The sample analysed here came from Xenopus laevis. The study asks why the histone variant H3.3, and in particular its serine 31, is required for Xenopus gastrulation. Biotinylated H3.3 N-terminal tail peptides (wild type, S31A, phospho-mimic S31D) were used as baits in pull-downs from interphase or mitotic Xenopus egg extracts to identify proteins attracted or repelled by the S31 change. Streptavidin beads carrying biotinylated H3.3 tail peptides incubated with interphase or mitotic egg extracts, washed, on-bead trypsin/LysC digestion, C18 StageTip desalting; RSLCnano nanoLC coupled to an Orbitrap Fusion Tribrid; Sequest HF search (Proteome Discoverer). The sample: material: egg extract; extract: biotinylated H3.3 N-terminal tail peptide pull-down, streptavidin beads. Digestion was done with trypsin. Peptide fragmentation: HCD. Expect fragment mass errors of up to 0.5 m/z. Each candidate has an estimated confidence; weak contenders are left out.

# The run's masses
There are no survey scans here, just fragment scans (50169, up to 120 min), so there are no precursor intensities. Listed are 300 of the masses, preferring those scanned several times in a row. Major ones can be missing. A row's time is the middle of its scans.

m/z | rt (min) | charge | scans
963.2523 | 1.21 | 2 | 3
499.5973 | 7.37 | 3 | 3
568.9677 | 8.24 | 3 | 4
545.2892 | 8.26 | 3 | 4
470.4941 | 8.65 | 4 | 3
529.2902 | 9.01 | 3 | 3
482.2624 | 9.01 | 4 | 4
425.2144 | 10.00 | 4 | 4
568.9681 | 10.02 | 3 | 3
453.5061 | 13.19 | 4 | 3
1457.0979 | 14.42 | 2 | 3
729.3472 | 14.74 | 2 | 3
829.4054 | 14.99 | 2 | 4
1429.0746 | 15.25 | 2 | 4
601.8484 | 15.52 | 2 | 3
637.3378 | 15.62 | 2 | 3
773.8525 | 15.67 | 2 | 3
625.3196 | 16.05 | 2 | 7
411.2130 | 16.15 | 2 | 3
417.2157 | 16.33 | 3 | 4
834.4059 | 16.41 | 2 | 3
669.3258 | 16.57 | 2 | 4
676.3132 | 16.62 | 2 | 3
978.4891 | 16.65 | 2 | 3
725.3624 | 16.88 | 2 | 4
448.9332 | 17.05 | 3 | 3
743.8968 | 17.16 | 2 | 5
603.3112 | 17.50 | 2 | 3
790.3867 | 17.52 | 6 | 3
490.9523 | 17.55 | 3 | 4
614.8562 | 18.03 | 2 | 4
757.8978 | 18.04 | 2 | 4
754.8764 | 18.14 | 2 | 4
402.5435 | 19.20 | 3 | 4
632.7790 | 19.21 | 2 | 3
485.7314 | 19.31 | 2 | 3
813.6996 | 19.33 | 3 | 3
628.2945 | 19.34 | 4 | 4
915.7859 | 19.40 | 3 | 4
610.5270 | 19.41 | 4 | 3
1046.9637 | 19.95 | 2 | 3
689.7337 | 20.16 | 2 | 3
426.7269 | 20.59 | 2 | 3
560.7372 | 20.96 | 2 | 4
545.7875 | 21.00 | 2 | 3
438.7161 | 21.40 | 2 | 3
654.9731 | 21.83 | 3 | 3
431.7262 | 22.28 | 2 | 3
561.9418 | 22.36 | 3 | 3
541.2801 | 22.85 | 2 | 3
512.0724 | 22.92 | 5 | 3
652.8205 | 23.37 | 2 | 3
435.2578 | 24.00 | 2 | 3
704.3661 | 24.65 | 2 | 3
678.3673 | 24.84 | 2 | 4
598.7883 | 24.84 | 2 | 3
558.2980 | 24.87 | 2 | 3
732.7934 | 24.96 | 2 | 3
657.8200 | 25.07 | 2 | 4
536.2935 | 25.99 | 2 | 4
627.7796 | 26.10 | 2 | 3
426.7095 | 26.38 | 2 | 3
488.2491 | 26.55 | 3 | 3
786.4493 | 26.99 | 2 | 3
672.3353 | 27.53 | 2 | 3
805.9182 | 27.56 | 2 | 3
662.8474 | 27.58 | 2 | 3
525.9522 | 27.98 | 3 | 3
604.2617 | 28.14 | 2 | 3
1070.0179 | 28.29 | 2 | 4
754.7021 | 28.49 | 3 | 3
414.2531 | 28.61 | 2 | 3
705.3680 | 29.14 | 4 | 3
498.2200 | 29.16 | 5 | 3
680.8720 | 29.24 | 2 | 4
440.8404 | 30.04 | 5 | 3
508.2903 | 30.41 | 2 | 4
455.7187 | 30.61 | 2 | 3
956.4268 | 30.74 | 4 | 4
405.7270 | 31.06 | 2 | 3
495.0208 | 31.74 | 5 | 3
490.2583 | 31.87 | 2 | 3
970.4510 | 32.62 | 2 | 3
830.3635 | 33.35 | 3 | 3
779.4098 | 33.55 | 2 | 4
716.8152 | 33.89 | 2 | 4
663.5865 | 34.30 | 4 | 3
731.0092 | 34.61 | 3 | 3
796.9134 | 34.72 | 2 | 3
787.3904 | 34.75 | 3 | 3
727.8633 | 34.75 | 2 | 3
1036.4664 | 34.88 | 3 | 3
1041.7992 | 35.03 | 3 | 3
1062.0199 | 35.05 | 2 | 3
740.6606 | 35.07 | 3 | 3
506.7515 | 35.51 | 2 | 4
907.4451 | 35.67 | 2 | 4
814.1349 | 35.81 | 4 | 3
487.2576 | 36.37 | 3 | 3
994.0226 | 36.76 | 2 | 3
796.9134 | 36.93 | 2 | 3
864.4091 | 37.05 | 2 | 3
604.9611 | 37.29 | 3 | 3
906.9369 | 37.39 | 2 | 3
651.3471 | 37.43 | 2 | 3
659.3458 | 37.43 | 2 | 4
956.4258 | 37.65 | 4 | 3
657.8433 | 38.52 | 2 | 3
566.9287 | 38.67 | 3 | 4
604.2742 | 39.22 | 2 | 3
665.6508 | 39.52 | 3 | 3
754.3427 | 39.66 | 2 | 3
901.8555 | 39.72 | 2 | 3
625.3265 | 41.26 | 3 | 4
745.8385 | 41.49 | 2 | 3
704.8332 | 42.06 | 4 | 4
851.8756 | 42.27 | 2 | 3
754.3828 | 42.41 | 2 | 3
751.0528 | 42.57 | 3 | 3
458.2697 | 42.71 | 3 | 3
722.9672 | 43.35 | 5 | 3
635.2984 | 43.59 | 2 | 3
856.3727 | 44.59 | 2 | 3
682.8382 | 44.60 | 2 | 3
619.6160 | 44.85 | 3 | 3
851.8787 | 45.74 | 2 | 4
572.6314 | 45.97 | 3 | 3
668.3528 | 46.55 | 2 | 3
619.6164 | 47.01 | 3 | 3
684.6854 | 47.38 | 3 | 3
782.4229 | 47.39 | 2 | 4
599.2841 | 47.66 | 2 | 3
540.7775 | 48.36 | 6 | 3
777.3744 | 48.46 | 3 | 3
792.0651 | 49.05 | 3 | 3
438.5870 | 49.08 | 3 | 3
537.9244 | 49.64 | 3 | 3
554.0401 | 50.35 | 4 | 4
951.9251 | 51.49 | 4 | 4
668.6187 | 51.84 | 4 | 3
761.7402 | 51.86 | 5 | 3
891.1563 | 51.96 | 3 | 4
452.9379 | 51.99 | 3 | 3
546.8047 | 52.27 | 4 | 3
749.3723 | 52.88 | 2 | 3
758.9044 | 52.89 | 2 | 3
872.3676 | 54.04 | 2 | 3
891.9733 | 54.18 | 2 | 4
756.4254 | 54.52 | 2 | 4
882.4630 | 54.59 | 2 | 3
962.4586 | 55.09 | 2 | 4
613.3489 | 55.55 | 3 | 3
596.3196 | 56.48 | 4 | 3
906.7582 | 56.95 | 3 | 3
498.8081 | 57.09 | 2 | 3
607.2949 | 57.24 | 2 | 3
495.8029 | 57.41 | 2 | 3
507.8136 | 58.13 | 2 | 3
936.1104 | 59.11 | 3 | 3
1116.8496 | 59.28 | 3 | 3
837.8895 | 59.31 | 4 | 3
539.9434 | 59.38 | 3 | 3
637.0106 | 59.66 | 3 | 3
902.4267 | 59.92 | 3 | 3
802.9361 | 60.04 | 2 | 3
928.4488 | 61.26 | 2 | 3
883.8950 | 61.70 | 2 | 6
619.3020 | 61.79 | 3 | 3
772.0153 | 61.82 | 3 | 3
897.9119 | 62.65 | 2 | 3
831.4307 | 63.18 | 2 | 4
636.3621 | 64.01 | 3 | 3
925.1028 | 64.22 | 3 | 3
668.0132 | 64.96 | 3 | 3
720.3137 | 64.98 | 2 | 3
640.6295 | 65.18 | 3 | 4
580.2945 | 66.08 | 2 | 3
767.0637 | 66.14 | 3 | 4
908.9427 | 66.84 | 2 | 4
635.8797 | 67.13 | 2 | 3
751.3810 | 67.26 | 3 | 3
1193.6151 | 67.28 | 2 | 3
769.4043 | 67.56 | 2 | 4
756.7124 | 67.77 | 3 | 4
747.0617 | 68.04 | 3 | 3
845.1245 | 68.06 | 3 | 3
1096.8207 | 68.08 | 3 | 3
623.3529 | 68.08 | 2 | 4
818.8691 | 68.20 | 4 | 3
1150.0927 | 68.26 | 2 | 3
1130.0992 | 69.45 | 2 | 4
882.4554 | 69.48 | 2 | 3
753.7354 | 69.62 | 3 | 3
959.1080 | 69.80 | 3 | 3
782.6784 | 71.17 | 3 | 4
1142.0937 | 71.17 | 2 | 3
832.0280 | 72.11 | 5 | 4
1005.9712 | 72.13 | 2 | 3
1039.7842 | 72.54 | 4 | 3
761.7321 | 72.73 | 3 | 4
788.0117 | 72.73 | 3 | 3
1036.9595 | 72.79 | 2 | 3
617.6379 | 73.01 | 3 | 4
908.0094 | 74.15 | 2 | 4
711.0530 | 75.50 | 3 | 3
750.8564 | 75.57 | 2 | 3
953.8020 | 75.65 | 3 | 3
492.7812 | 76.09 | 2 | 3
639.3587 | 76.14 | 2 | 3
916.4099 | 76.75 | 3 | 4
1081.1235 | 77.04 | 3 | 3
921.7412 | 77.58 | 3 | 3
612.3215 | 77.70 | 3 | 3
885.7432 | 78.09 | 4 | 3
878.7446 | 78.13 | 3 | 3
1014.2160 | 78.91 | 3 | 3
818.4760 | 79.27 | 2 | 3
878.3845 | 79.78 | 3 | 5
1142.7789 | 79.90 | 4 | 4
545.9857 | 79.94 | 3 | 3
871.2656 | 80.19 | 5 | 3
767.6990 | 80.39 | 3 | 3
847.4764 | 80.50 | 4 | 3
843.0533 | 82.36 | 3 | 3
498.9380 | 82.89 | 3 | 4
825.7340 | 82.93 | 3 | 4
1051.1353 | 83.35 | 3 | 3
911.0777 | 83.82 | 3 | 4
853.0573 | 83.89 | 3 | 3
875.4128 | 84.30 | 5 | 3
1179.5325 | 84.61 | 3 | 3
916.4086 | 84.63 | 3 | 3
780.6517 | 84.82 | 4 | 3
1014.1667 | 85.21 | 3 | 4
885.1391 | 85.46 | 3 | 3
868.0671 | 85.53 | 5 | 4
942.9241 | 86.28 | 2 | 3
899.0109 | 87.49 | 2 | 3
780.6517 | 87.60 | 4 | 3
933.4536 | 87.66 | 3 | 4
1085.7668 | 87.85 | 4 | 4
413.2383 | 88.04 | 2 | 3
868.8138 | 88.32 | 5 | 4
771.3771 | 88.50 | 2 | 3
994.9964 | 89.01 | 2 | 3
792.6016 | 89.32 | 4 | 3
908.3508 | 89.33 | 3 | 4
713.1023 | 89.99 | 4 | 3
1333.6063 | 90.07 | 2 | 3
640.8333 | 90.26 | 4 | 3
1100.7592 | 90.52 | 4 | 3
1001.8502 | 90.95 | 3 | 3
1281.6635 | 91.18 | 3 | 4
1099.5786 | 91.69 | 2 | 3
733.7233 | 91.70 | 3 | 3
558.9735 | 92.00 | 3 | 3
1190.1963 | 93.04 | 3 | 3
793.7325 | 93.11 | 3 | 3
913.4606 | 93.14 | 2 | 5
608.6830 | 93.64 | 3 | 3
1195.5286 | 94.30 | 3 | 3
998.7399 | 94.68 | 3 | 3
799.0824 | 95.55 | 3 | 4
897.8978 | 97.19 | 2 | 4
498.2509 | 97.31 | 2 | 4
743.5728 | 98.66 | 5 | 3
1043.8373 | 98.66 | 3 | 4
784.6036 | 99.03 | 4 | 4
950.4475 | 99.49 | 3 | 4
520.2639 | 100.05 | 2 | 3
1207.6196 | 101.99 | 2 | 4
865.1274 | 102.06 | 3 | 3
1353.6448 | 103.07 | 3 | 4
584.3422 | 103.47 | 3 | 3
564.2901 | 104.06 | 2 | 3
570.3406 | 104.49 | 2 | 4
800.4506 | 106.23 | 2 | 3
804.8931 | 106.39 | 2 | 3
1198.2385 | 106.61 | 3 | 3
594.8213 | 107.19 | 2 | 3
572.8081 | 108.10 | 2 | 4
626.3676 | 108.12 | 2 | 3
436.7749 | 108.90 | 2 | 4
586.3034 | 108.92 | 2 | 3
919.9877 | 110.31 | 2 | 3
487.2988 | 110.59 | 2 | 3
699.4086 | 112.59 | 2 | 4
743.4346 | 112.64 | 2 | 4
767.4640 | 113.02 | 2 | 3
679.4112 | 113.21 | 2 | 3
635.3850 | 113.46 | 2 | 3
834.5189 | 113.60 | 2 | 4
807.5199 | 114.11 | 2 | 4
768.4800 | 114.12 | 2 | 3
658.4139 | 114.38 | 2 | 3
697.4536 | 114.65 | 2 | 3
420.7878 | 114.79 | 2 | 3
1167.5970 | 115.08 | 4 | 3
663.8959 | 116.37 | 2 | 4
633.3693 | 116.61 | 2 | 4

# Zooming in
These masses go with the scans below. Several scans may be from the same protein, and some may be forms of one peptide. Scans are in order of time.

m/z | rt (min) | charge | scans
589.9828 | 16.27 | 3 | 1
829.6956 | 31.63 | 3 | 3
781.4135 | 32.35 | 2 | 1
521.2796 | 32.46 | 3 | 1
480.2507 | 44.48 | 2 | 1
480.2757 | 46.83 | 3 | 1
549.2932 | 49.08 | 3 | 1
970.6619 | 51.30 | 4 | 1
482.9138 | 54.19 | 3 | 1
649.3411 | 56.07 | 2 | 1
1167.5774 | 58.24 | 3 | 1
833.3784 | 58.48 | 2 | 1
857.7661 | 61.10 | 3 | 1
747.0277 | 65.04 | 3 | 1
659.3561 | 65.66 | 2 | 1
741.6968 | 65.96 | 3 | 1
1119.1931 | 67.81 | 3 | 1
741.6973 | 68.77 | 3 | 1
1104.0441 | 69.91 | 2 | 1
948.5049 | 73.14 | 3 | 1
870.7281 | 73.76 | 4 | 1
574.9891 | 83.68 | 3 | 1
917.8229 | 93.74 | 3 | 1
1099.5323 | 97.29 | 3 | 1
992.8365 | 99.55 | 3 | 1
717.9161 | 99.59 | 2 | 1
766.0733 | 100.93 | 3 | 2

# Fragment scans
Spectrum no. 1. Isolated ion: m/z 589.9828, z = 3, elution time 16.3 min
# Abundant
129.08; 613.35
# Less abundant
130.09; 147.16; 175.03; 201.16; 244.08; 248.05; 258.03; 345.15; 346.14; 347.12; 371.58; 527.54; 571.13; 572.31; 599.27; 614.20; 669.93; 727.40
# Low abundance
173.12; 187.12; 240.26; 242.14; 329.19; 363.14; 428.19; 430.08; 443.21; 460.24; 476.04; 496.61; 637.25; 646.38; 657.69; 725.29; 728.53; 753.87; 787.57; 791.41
Peak assignments: y_1 +R (175.03), y_3 +PR (428.19), y_11 2+ (613.35), y_12 2+ +I (669.93), y_13 2+ +D (727.40), y_14 2+ +K (791.41), b_2 +GE (187.12), b_4 +KD (430.08), y_6-NH3 (725.29), y_15 3+ or b_11 2+ (571.13)
Proposed peptide: GEKDIPGLTDNTVPRR - 99%
From: Small ribosomal subunit protein eS6 (rps6, P39017)

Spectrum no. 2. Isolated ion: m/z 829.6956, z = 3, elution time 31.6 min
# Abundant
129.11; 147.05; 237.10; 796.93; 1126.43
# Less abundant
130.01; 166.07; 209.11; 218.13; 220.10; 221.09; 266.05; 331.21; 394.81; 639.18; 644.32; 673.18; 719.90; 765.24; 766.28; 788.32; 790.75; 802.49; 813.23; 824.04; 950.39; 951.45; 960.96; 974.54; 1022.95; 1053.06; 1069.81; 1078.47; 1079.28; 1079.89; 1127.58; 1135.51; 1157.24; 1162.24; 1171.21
Peak assignments: y_1 +K (147.05), y_2 +A (218.13), b_8 (950.39), b_19 2+ (1078.47), b_21 2+ +NA (1171.21), y_1-H2O (129.11), b_21-H2O 2+ (1162.24), y_10 or b_20 2+ (1135.51), parent-H2O 3+ (824.04), b_8 M+1 (951.45)
Proposed peptide: MSCLMVERCGEISFDNPDQNAK - 25%
From: Phosphodiesterase (LOC108716793, A0A8J1KRN4), if the peptide is right

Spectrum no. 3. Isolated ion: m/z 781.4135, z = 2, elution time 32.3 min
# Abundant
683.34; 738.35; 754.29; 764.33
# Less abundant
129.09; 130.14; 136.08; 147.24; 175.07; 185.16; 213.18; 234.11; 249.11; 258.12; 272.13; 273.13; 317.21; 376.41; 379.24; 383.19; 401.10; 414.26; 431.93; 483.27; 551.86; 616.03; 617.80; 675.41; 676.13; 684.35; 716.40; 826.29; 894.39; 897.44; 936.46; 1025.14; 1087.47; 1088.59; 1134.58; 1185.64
Peak assignments: y_1 +R (175.07), y_2 +P (272.13), y_3 +E (401.10), y_6 2+ +LKD (379.24), y_9 +QDS (1087.47), y_11 2+ +YV (675.41), b_2 +VL (213.18), y_3-H2O (383.19), a_2 (185.16), Y immonium (136.08)
Proposed peptide: VLYVQDSLKDEPR - 99%
From: Prolyl endopeptidase (XELAEV_18029315mg, A0A974CRV8)

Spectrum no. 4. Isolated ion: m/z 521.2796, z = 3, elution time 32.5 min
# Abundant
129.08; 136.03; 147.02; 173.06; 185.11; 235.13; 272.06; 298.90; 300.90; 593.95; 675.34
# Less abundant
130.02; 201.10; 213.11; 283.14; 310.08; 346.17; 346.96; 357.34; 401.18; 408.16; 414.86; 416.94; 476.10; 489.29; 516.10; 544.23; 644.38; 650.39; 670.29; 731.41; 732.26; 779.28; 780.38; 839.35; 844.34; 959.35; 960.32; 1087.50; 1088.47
The same neutral mass as scan 3, in a different charge state and at about the same time. Shared peaks include that scan's b_2, y_2, y_3, y_9 and y_11 2+.
Peak assignments: y_2 +PR (272.06), y_3 +E (401.18), y_3 2+ (201.10), y_4 +D (516.10), y_5 +K (644.38), y_7 +SL (844.34), y_8 +D (959.35), y_9 +Q (1087.50), y_9 2+ (544.23), y_10 2+ +V (593.95), y_11 2+ +Y (675.34), b_2 +VL (213.11), a_2 (185.11), Y immonium (136.03), y_8 M+1 (960.32), y_9 M+1 (1088.47)
Proposed peptide: VLYVQDSLKDEPR - 99%
From: Prolyl endopeptidase (XELAEV_18029315mg, A0A974CRV8)

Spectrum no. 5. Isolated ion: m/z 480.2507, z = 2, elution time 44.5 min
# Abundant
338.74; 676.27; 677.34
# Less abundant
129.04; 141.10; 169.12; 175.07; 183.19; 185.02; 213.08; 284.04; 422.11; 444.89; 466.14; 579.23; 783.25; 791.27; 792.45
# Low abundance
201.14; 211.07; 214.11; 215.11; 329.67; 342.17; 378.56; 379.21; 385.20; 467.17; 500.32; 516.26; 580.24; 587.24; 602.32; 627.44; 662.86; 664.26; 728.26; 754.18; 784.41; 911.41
Peak assignments: y_1 +R (175.07), y_3 +GF (379.21), y_4 +S (466.14), y_5 +L (579.23), y_6 +P (676.27), y_6 2+ (338.74), y_7 +D (791.27), y_8 2+ +P (444.89), b_2 +AP (169.12), b_3 +D (284.04), y_6-H2O 2+ (329.67), a_2 (141.10), y_4 M+1 (467.17), y_6 M+1 (677.34)
Proposed peptide: APDPLSGFR - 99%
From: Leucine-rich repeat-containing protein 40 (lrrc40, Q6GPJ5)

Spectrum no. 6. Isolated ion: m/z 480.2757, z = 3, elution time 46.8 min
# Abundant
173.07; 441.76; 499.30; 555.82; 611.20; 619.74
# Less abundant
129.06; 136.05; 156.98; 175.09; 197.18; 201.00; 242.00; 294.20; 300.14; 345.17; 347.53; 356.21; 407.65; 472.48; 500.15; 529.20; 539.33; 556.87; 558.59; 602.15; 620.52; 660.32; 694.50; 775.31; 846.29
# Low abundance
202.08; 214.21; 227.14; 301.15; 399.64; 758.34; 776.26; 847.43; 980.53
Peak assignments: y_1 +R (175.09), y_3 +GI (345.17), y_6 2+ +PLR (356.21), y_8 2+ +GN (441.76), y_9 2+ +D (499.30), y_10 2+ +L (555.82), y_11 2+ +Q (619.74), b_2 +SL (201.00), y_1-H2O (156.98), y_9-NH3 (980.53), a_2 (173.07), a_5 (529.20)
Proposed peptide: SLQLDGNPLRGIR - 99%
From: Leucine-rich repeat-containing protein 40 (lrrc40, Q6GPJ5)

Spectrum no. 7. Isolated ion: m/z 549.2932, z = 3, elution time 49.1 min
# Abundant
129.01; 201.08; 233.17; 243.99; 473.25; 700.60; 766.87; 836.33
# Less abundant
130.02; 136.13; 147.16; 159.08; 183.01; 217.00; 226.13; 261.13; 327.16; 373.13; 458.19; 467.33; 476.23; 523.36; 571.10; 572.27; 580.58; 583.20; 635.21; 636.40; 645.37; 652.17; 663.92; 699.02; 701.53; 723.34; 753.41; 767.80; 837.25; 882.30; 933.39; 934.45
Peak assignments: y_2 +EL (261.13), y_4 +KS (476.23), y_8 (933.39), y_8 2+ (467.33), y_11 2+ +ENI (645.37), y_12 3+ +Q (473.25), y_13 2+ +D (766.87), b_5-NH3 (583.20), a_2 (201.08), y_8 M+1 (934.45)
Proposed peptide: IDQENISEKLKSEL - 99%
From: Prenylcysteine oxidase 1 (pcyox1.L, A0A1L8H1E6)

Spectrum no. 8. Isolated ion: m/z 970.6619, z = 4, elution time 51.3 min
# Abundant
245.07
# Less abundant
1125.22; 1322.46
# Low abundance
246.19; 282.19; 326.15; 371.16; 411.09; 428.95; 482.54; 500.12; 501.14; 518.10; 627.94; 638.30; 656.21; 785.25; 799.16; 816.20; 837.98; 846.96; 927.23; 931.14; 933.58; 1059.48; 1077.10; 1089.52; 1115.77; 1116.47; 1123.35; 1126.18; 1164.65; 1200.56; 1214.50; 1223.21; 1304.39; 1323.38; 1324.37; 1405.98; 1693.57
Peak assignments: y_2 +PE (245.07), b_6 2+ (326.15), b_13 (1322.46), b_17 2+ (846.96), b_22 2+ (1089.52), b_23 2+ +A (1125.22), b_25 2+ +PV (1223.21), y_5-H2O (500.12), b_13 M+1 (1323.38)
Proposed peptide: AEPSEHPASEEGTPSDAPTDDGAPVETSEAGVEDTTAPE - 60%
From: Y-box-binding protein 2-B (ybx2-b, P45441), if the peptide is right

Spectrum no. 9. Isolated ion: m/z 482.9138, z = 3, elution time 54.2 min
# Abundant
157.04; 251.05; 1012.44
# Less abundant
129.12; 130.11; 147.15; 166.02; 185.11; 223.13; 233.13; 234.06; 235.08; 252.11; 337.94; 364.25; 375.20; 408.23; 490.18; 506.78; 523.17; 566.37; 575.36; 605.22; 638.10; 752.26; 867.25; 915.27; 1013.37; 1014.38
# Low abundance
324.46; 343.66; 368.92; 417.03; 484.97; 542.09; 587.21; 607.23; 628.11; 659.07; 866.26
Peak assignments: y_1 +K (147.15), y_3 +LD (375.20), y_4 +D (490.18), y_5 +D (605.22), y_6 +F (752.26), y_7 +Y (915.27), y_8 +P (1012.44), y_8 2+ (506.78), y_9 2+ +H (575.36), b_2 +AL (185.11), y_1-H2O (129.12), y_5-H2O (587.21), y_9-H2O 2+ (566.37), a_2 (157.04), y_8 M+1 (1013.37)
Proposed peptide: ALLHPYFDDLDK - 99%
From: Cyclin-dependent kinase 1-A (cdk1-a, P35567)

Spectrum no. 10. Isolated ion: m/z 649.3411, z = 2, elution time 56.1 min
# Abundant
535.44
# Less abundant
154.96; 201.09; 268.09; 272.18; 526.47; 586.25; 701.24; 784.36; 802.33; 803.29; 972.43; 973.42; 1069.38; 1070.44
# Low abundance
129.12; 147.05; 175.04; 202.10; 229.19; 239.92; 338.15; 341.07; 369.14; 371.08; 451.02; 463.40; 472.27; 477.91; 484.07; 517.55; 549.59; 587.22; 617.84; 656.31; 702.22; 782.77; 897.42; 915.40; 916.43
Peak assignments: y_1 +R (175.04), y_2 +P (272.18), y_3 +V (371.08), y_4 +T (472.27), y_5 +N (586.25), y_6 +D (701.24), y_7 +T (802.33), y_8 +L (915.40), y_9 +G (972.43), y_10 +P (1069.38), y_10 2+ (535.44), b_2 +DI (229.19), y_7-H2O (784.36), y_8-H2O (897.42), y_10-H2O 2+ (526.47), a_2 (201.09), y_5 M+1 (587.22), y_6 M+1 (702.22), y_7 M+1 (803.29), y_8 M+1 (916.43), y_9 M+1 (973.42), y_10 M+1 (1070.44)
Proposed peptide: DIPGLTDNTVPR - 99%
From: Small ribosomal subunit protein eS6 (rps6, P39017)

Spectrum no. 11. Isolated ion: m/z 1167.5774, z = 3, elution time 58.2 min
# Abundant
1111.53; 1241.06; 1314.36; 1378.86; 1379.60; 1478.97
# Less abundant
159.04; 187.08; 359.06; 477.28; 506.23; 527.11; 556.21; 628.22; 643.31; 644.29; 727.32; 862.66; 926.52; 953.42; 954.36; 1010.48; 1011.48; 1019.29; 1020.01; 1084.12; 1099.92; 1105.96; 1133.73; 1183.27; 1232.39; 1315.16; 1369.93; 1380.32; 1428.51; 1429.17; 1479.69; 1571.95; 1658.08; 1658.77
Peak assignments: y_6 (643.31), y_10 (953.42), y_10 2+ (477.28), y_11 +G (1010.48), y_11 2+ (506.23), y_12 +T (1111.53), y_19 2+ (862.66), y_20 2+ +K (926.52), y_22 2+ +GE (1020.01), y_23 2+ +E (1084.12), y_24 2+ +V (1133.73), y_25 2+ +V (1183.27), y_26 2+ +D (1241.06), y_27 2+ +F (1314.36), y_28 2+ +E (1378.86), y_29 2+ +V (1428.51), y_30 2+ +T (1478.97), y_32 2+ +GE (1571.95), y_34 2+ +GD (1658.08), b_2 +SV (187.08), b_4 +GD (359.06), b_29 2+ (1380.32), b_6-H2O (527.11), b_7-H2O (628.22), b_8-H2O (727.32), a_2 (159.04), y_12 2+ or y_18 3+ (556.21), y_28-H2O 2+ or y_28-NH3 2+ (1369.93), y_6 M+1 (644.29), y_10 M+1 (954.36), y_11 M+1 (1011.48)
Proposed peptide: SVGDGETVEFDVVEGEKGAEAANVTGPGGVPVKGSR - 99%
From: Y-box-binding protein 2-B (ybx2-b, P45441) (or a close relative)

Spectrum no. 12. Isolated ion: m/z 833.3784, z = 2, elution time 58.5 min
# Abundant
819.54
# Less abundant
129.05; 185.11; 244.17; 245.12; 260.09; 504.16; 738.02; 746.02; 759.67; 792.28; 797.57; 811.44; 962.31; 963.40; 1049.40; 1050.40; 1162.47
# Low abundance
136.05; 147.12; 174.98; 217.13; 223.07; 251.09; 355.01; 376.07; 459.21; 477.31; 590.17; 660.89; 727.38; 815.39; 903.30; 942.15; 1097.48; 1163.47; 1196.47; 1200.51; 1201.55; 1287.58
Peak assignments: y_1 +K (147.12), y_2 +P (244.17), y_4 +SQ (459.21), y_5 +M (590.17), y_7 +SD (792.28), y_9 +GI (962.31), y_10 +S (1049.40), y_11 +L (1162.47), b_3 +DEM (376.07), b_4 +Q (504.16), y_1-H2O (129.05), y_3-NH3 (355.01), a_2 (217.13), y_9 M+1 (963.40), y_10 M+1 (1050.40), y_11 M+1 (1163.47)
Proposed peptide: DEMQLSGISDMSQPK - 99%
From: a variant or close relative of Ankyrin repeat and KH domain-containing protein 1 isoform X1 (LOC108710905, A0A1L8GXE6)

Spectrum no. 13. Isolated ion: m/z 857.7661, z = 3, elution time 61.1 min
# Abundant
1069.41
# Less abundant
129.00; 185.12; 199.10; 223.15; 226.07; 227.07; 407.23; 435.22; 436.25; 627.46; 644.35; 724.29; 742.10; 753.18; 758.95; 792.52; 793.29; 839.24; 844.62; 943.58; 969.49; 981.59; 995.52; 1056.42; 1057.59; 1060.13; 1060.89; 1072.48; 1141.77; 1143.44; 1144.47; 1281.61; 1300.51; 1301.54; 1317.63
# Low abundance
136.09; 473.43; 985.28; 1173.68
Peak assignments: y_5 (644.35), y_8 +LPD (969.49), y_9 +S (1056.42), y_10 +S (1143.44), y_18 2+ (1069.41), b_2 +AL (185.12), b_4 +LH (435.22), b_9 (1072.48), b_11 +LD (1300.51), b_19 3+ (724.29), y_11-H2O 2+ (627.46), y_18-H2O 2+ (1060.13), a_4 (407.23), Y immonium (136.09), b_4 M+1 (436.25), y_9 M+1 (1057.59), y_10 M+1 (1144.47), b_11 M+1 (1301.54)
Proposed peptide: ALLHPYFDDLDKSSLPDNQIRN - 90%
From: Cyclin-dependent kinase 1-A (cdk1-a, P35567)

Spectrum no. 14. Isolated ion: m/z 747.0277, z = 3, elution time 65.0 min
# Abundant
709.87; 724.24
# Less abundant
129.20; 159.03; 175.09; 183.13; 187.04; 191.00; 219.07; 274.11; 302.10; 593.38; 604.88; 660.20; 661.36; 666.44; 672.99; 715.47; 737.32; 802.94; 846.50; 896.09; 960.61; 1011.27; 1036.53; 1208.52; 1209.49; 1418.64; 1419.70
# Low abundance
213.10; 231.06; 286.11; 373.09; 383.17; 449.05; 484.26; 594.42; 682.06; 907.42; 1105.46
Peak assignments: y_1 +R (175.09), y_2 +V (274.11), y_3 +V (373.09), y_3 2+ (187.04), y_5 +GY (593.38), y_7 +WK (907.42), y_8 +E (1036.53), y_10 +GD (1208.52), y_10 2+ (604.88), y_12 +PL (1418.64), y_12 2+ (709.87), y_14 2+ +AD (802.94), y_15 2+ +S (846.50), y_16 2+ +V (896.09), y_17 2+ +E (960.61), y_18 2+ +T (1011.27), b_2 +M[+15.9949]A (219.07), b_4 +TE (449.05), b_3-H2O (302.10), a_2 (191.00), W immonium (159.03), y_5 M+1 (594.42), y_10 M+1 (1209.49), y_12 M+1 (1419.70)
Proposed peptide: M[+15.9949]ATEVSADPLGDEWKGYVVR - 99%
From: a variant or close relative of Small ribosomal subunit protein eS6 (rps6, P39017)

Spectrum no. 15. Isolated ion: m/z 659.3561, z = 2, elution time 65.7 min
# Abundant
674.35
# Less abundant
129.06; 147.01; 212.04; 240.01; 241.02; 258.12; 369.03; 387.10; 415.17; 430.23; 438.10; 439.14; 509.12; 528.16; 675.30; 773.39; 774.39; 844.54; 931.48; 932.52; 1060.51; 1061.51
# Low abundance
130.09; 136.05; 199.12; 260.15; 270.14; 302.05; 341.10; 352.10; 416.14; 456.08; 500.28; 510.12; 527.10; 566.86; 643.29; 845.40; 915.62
Peak assignments: y_1 +K (147.01), y_2 +I (260.15), y_4 +GL (430.23), y_6 +PF (674.35), y_7 +V (773.39), y_8 +A (844.54), y_9 +S (931.48), y_10 +E (1060.51), b_2 +EQ (258.12), b_3 +E (387.10), y_1-H2O (129.06), b_2-H2O (240.01), b_3-H2O (369.03), b_4-H2O (456.08), b_5-H2O (527.10), b_5-NH3 (528.16), y_6 M+1 (675.30), y_9 M+1 (932.52), y_10 M+1 (1061.51)
Proposed peptide: EQESAVPFGLIK - 99%
From: Leucine-rich repeat-containing protein 40 (lrrc40, Q6GPJ5)

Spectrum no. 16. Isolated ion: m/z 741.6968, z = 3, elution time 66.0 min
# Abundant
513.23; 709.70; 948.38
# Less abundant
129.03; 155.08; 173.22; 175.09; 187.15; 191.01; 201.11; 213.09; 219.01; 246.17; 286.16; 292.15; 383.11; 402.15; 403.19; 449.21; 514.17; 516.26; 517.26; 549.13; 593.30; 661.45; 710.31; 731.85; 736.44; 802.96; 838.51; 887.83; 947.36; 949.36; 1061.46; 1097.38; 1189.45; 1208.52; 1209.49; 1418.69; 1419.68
Peak assignments: y_1 +R (175.09), y_3 2+ +VV (187.15), y_5 +GY (593.30), y_10 (1208.52), y_11 2+ +L (661.45), y_12 +P (1418.69), y_12 2+ (709.70), y_14 2+ +AD (802.96), y_15 2+ +A (838.51), y_16 2+ +V (887.83), b_2 +M[+15.9949]A (219.01), b_4 +TE (449.21), b_8 2+ (403.19), b_2-H2O (201.11), a_2 (191.01), a_3 (292.15), y_10 M+1 (1209.49), y_12 M+1 (1419.68)
Proposed peptide: M[+15.9949]ATEVAADPLGDEWKGYVVR - 99%
From: Small ribosomal subunit protein eS6 (rps6, P39017)

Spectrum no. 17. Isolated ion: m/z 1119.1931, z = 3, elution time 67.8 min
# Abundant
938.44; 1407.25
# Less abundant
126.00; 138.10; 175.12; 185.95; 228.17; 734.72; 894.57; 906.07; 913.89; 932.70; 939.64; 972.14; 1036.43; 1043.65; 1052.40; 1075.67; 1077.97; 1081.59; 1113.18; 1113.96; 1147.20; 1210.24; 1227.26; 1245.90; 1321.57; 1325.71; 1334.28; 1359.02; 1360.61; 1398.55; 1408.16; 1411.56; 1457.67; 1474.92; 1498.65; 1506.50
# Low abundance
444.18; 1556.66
Peak assignments: y_15 2+ (913.89), y_18 2+ +NVD (1077.97), y_20 2+ +HQ (1210.24), y_21 2+ +A (1245.90), y_23 2+ +PE (1359.02), y_24 2+ +P (1407.25), y_24 3+ (938.44), y_25 2+ +T (1457.67), y_25 3+ (972.14), y_27 3+ +VD (1043.65), y_28 3+ +N (1081.59), b_2 +IN (228.17), b_20 2+ (1075.67), b_26 2+ (1498.65), parent-H2O 3+ (1113.18)
Proposed peptide: INVDTPPEAHQNVDFGGSDRWWEQTDLTK - 90%
From: Leucine-rich repeat-containing protein 40 (lrrc40, Q6GPJ5)

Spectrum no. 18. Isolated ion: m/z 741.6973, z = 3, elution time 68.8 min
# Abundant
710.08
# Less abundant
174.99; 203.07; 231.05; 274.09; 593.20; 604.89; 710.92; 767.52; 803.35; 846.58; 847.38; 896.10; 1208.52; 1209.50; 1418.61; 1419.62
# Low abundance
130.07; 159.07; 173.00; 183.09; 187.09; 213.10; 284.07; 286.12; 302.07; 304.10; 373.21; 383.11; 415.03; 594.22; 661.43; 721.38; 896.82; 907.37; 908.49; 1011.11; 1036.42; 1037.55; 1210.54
Relative to scan 14, this peptide measures about 15.99 Da lighter. Recurring here: scan 14's y_10, y_10 2+, y_12, y_12 2+, y_14 2+, y_15 2+, y_16 2+ and y_18 2+. Shifted by that mass: that scan's b_2 to 203.07.
Peak assignments: y_1 +R (174.99), y_2 +V (274.09), y_3 +V (373.21), y_3 2+ (187.09), y_5 +GY (593.20), y_6 +K (721.38), y_7 +W (907.37), y_8 +E (1036.42), y_10 +GD (1208.52), y_10 2+ (604.89), y_11 2+ +L (661.43), y_12 +P (1418.61), y_12 2+ (710.08), y_13 2+ +D (767.52), y_14 2+ +A (803.35), y_15 2+ +S (846.58), y_16 2+ +V (896.10), y_18 2+ +TE (1011.11), b_2 +MA (203.07), b_3 +T (304.10), b_3-H2O (286.12), b_4-H2O (415.03), W immonium (159.07), y_7 M+1 (908.49)
Proposed peptide: MATEVSADPLGDEWKGYVVR - 99%
From: a variant or close relative of Small ribosomal subunit protein eS6 (rps6, P39017)

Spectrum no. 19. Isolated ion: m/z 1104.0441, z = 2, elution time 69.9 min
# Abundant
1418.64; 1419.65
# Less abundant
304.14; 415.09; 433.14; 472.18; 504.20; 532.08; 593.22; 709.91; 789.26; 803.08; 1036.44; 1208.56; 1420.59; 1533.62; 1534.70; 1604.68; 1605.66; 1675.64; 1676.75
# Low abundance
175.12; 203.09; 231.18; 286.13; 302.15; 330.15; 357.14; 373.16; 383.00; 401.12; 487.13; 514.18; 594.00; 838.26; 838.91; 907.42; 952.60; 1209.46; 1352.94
Against scan 16, this peptide measures about 15.99 Da lighter. The peaks in common include scan 16's y_5, y_10, y_12, y_12 2+, y_14 2+ and y_15 2+. Shifted by that mass: that scan's b_2 to 203.09, b_4 to 433.14.
Peak assignments: y_3 +VVR (373.16), y_5 +GY (593.22), y_7 +WK (907.42), y_8 +E (1036.44), y_10 +GD (1208.56), y_12 +PL (1418.64), y_12 2+ (709.91), y_13 +D (1533.62), y_14 +A (1604.68), y_14 2+ (803.08), y_15 +A (1675.64), y_15 2+ (838.91), y_17 2+ +EV (952.60), b_2 +MA (203.09), b_3 +T (304.14), b_4 +E (433.14), b_5 +V (532.08), b_8 +AAD (789.26), b_3-H2O (286.13), b_4-H2O (415.09), b_5-H2O (514.18), a_5 (504.20), y_1 or a_2 (175.12), y_10 M+1 (1209.46), y_12 M+1 (1419.65), y_13 M+1 (1534.70), y_14 M+1 (1605.66), y_15 M+1 (1676.75)
Proposed peptide: MATEVAADPLGDEWKGYVVR - 99%
From: Small ribosomal subunit protein eS6 (rps6, P39017)

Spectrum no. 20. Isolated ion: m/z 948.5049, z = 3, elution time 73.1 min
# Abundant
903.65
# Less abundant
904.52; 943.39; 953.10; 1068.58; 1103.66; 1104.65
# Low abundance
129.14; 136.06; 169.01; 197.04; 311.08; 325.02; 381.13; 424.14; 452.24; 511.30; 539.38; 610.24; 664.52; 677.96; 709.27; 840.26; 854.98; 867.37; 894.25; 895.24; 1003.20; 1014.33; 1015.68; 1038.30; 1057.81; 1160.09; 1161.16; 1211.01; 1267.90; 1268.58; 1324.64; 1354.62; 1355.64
Peak assignments: y_8 (943.39), y_9 +A (1014.33), y_12 +PDK (1354.62), y_12 2+ (677.96), y_15 2+ +PQE (854.98), y_16 2+ +P (903.65), y_17 2+ +V (953.10), y_20 2+ +AMV (1103.66), y_21 2+ +L (1160.09), y_23 2+ +NT (1267.90), b_2 +VP (197.04), b_4 +IN (424.14), b_7 +TLA (709.27), b_8 +M (840.26), b_10 +VV (1038.30), a_2 (169.01), a_6 (610.24)
Proposed peptide: VPINTLAMVVPPQEPDKAPEQLATER - 99%
From: Ankyrin repeat and KH domain-containing protein 1 isoform X1 (LOC108710905, A0A1L8GXE6)

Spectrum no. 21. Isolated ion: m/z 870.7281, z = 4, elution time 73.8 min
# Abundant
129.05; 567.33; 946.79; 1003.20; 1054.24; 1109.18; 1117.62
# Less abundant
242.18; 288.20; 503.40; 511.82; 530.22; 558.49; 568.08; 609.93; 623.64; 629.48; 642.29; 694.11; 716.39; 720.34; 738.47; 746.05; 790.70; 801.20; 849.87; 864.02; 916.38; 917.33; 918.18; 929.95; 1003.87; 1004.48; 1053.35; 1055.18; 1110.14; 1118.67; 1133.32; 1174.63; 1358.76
Peak assignments: y_2 +LR (288.20), y_4 +LE (530.22), y_5 +V (629.48), y_6 +S (716.39), y_8 +SL (916.38), y_12 (1358.76), y_16 2+ (918.18), y_17 2+ +G (946.79), y_18 2+ +L (1003.20), y_19 2+ +T (1053.35), y_20 2+ +Q (1117.62), y_21 2+ +I (1174.63), y_23 3+ +NQ (864.02), b_2 +LK (242.18), b_6 (720.34), b_9 2+ +GNN (503.40), b_10 +Q (1133.32), b_10 2+ (567.33), b_11 2+ +I (623.64), b_13 2+ +QT (738.47), y_8 M+1 (917.33)
Proposed peptide: LKELHVGNNQIQTLGPEHLQNLSSLSVLELR - 99%
From: Leucine-rich repeat-containing protein 40 (lrrc40, Q6GPJ5)

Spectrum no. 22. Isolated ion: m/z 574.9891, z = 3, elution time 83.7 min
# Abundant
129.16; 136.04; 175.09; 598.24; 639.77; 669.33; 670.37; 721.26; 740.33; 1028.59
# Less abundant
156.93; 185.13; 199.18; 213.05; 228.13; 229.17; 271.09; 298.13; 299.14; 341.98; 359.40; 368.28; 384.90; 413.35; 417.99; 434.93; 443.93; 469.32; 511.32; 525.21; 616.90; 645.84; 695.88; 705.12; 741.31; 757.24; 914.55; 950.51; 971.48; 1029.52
Peak assignments: y_1 +R (175.09), y_4 +YFL (598.24), y_5 +A (669.33), y_6 +A (740.33), y_8 +SS (914.55), y_9 +G (971.48), y_10 +G (1028.59), b_2 +IA (185.13), b_3 +I (298.13), b_4 2+ +V (199.18), b_6 +GA (525.21), a_2 or y_1-H2O (156.93), Y immonium (136.04), y_6 M+1 (741.31), y_10 M+1 (1029.52)
Proposed peptide: IAIVGAGIGGSSAAYFLR - 99%
From: Prenylcysteine oxidase 1 (pcyox1.L, A0A1L8H1E6)

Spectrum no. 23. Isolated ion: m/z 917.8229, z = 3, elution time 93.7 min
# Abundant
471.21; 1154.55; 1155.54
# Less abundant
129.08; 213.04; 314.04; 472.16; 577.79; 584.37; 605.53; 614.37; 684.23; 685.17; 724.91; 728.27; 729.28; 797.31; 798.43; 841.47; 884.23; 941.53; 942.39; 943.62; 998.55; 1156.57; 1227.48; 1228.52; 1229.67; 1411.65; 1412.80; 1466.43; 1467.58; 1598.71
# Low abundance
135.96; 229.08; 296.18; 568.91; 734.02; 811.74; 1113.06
Peak assignments: y_4 (471.21), y_5 +L (584.37), y_7 +GS (728.27), y_8 +L (841.47), y_9 +T (942.39), y_11 +PD (1154.55), y_11 2+ (577.79), y_14 +GSL (1411.65), b_4 2+ (229.08), b_6 +LD (684.23), b_7 +L (797.31), b_8 +S (884.23), b_9 +N (998.55), b_11 +ND (1227.48), b_11 2+ (614.37), b_14-H2O 2+ (734.02), y_4 M+1 (472.16), b_6 M+1 (685.17), y_7 M+1 (729.28), b_7 M+1 (798.43), y_11 M+1 (1155.54), b_11 M+1 (1228.52), y_14 M+1 (1412.80)
Proposed peptide: GLERLDLSNNDIGSLPDTLGSLPNLK - 99%
From: Leucine-rich repeat-containing protein 40 (lrrc40, Q6GPJ5)

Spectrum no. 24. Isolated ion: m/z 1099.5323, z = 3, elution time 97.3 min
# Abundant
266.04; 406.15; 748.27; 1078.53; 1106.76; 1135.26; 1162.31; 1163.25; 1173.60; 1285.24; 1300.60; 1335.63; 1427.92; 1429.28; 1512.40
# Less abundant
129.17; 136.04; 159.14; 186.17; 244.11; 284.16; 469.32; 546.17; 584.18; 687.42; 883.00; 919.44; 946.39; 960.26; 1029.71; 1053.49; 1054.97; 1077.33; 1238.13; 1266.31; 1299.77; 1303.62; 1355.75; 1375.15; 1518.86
Peak assignments: y_4 (546.17), y_6 +SD (748.27), y_14 (1518.86), y_19 2+ (1054.97), y_22 2+ +GGT (1162.31), y_25 2+ +CTA (1299.77), y_26 2+ +A (1335.63), y_1-H2O (129.17), b_26-H2O 2+ (1266.31), y_8 or b_20-H2O 2+ (960.26), W immonium (159.14)
Proposed peptide: GTPSVWACTAGGTFNNITASEISALVSDNREK - 90%
From: Profilin (pfn1.L, Q3KQ82)

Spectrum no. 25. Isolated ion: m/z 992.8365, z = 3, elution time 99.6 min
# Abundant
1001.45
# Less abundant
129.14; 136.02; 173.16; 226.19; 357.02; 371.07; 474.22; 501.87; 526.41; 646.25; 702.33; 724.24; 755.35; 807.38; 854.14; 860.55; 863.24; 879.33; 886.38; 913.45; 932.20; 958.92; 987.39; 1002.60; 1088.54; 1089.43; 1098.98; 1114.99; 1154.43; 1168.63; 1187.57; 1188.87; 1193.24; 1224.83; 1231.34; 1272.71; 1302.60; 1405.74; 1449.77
Peak assignments: y_4 (474.22), y_9 (1001.45), y_12 +GTI (1272.71), b_2 2+ +LR (136.02), b_6 (755.35), b_7 +M (886.38), b_8 +T (987.39), b_9 +T (1088.54), b_10 +V (1187.57), b_12 2+ +DT (702.33), b_17 2+ (932.20), y_1-H2O (129.14), b_11 or b_24 2+ (1302.60), y_9 M+1 (1002.60), b_9 M+1 (1089.43)
Proposed peptide: LRLEQDMTTVDTGDEGTIPLDMATLLK - 99%
From: DNA helicase (LOC108710927, A0A8J0UQA8)

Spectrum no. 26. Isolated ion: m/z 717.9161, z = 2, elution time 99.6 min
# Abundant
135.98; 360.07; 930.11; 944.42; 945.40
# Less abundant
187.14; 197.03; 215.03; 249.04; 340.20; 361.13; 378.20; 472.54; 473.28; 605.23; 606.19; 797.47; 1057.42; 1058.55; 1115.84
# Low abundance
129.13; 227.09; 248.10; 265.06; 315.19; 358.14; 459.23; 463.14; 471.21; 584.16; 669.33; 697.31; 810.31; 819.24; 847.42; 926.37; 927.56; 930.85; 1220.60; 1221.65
Peak assignments: y_2 +TK (248.10), y_3 +L (361.13), y_5 +PF (605.23), y_7 +EL (847.42), y_8 +P (944.42), y_8 2+ (472.54), y_10 +YL (1220.60), b_2 +LT (215.03), b_3 +Y (378.20), y_1-H2O (129.13), y_8-H2O (926.37), b_2-H2O (197.03), a_2 (187.14), a_4 (463.14), b_3-H2O or y_6 2+ (360.07), y_9 or b_9-NH3 (1057.42), Y immonium (135.98), y_5 M+1 (606.19), y_8 M+1 (945.40), y_10 M+1 (1221.65)
Proposed peptide: LTYLPELPFLTK - 99%
From: Leucine-rich repeat-containing protein 40 (lrrc40, Q6GPJ5)

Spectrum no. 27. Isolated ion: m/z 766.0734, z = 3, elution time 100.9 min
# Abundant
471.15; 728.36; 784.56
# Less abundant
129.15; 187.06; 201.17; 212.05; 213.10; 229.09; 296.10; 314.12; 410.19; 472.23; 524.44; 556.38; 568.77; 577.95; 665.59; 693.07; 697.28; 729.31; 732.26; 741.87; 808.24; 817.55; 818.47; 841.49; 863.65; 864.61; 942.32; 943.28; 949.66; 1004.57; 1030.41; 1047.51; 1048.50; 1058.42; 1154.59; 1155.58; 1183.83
Against scan 23, this peptide measures about 455.25 Da lighter. The peaks in common include scan 23's y_4, y_7, y_8, y_11 and y_11 2+. Moved by the same mass: scan 23's b_6 to 229.09 (b_2 here).
Peak assignments: y_4 (471.15), y_7 +GSL (728.36), y_8 +L (841.49), y_11 +PDT (1154.59), y_11 2+ (577.95), b_2 +LD (229.09), b_9 (942.32), b_15 2+ (784.56), y_11-H2O 2+ (568.77), y_14-H2O 2+ (697.28), b_2-NH3 (212.05), a_3 (314.12), y_4 M+1 (472.23), b_9 M+1 (943.28)
Proposed peptide: LDLSNNDIGSLPDTLGSLPNLK - 90%
From: Leucine-rich repeat-containing protein 40 (lrrc40, Q6GPJ5)

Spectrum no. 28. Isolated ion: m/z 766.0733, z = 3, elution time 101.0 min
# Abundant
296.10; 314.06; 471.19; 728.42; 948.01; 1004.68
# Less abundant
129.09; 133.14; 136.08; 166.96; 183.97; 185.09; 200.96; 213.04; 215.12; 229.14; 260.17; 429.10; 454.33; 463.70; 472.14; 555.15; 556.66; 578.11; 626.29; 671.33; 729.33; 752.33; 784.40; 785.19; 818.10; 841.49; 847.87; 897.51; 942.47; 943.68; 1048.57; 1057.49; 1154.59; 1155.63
The same precursor as scan 27 and at about the same time. Recurring here: that scan's b_2, y_4, y_7, y_8, y_11 and y_11 2+.
Peak assignments: y_2 +LK (260.17), y_4 +PN (471.19), y_6 +SL (671.33), y_7 +G (728.42), y_8 +L (841.49), y_9 +T (942.47), y_10 +D (1057.49), y_11 +P (1154.59), y_11 2+ (578.11), b_2 +LD (229.14), b_4 +LS (429.10), b_4 2+ (215.12), b_15 2+ (785.19), y_1-H2O (129.09), b_17-H2O 2+ (847.87), a_2 (200.96), a_3 (314.06), y_4 M+1 (472.14), y_7 M+1 (729.33), y_11 M+1 (1155.63)
Proposed peptide: LDLSNNDIGSLPDTLGSLPNLK - 99%
From: Leucine-rich repeat-containing protein 40 (lrrc40, Q6GPJ5)

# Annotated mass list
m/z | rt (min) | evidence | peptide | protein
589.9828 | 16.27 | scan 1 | GEKDIPGLTDNTVPRR | rps6
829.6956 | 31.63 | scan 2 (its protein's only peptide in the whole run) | MSCLMVERCGEISFDNPDQNAK (only a guess) | Phosphodiesterase (A0A8J1KRN4), if the peptide is right (rests on one peptide)
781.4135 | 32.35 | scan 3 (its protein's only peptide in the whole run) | VLYVQDSLKDEPR | Prolyl endopeptidase (A0A974CRV8) (rests on one peptide)
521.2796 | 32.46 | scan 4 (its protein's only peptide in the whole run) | VLYVQDSLKDEPR | Prolyl endopeptidase (A0A974CRV8) (rests on one peptide)
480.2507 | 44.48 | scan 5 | APDPLSGFR | lrrc40
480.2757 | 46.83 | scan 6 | SLQLDGNPLRGIR | lrrc40
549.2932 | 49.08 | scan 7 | IDQENISEKLKSEL | pcyox1.L
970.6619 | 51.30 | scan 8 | AEPSEHPASEEGTPSDAPTDDGAPVETSEAGVEDTTAPE (uncertain) | ybx2-b, if the peptide is right
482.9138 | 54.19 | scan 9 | ALLHPYFDDLDK | cdk1-a
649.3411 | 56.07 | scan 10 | DIPGLTDNTVPR | rps6
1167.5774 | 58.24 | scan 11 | SVGDGETVEFDVVEGEKGAEAANVTGPGGVPVKGSR | ybx2-b (or a close relative)
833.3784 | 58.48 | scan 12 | DEMQLSGISDMSQPK | a variant or close relative of Ankyrin repeat and KH domain-containing protein 1 isoform X1 (A0A1L8GXE6)
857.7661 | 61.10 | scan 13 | ALLHPYFDDLDKSSLPDNQIRN | cdk1-a
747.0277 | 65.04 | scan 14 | M[+15.9949]ATEVSADPLGDEWKGYVVR | a variant or close relative of rps6
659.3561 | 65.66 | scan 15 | EQESAVPFGLIK | lrrc40
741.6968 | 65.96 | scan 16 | M[+15.9949]ATEVAADPLGDEWKGYVVR | rps6
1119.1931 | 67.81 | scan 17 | INVDTPPEAHQNVDFGGSDRWWEQTDLTK | lrrc40
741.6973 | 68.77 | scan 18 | MATEVSADPLGDEWKGYVVR | a variant or close relative of rps6
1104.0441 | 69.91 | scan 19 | MATEVAADPLGDEWKGYVVR | rps6
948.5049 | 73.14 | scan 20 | VPINTLAMVVPPQEPDKAPEQLATER | Ankyrin repeat and KH domain-containing protein 1 isoform X1 (A0A1L8GXE6)
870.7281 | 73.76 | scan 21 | LKELHVGNNQIQTLGPEHLQNLSSLSVLELR | lrrc40
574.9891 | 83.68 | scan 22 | IAIVGAGIGGSSAAYFLR | pcyox1.L
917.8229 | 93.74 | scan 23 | GLERLDLSNNDIGSLPDTLGSLPNLK | lrrc40
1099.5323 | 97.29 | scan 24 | GTPSVWACTAGGTFNNITASEISALVSDNREK | pfn1.L
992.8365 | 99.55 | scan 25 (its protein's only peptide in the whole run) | LRLEQDMTTVDTGDEGTIPLDMATLLK | DNA helicase (A0A8J0UQA8) (rests on one peptide)
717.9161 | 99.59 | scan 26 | LTYLPELPFLTK | lrrc40
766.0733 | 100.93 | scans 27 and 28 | LDLSNNDIGSLPDTLGSLPNLK | lrrc40

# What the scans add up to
- Scans 1, 10, 14, 16, 18 and 19: 4 peptides of Small ribosomal subunit protein eS6 (rps6, P39017) or of its close relatives.
- Scans 5, 6, 15, 17, 21, 23, 26, 27 and 28: 8 peptides of Leucine-rich repeat-containing protein 40 (lrrc40, Q6GPJ5). These scans cover residues 10-18, 22-33, 58-86, 255-297 and 313-351 of its 605 residues.
- Scans 7 and 22: 2 peptides of Prenylcysteine oxidase 1 (pcyox1.L, A0A1L8H1E6). These scans cover residues 34-51 and 489-502 of its 502 residues.
- Scans 9 and 13: 2 peptides of Cyclin-dependent kinase 1-A (cdk1-a, P35567). These scans cover residues 281-302 of its 302 residues.
- Scans 12 and 20: 2 peptides of Ankyrin repeat and KH domain-containing protein 1 isoform X1 (LOC108710905, A0A1L8GXE6) or of its close relatives.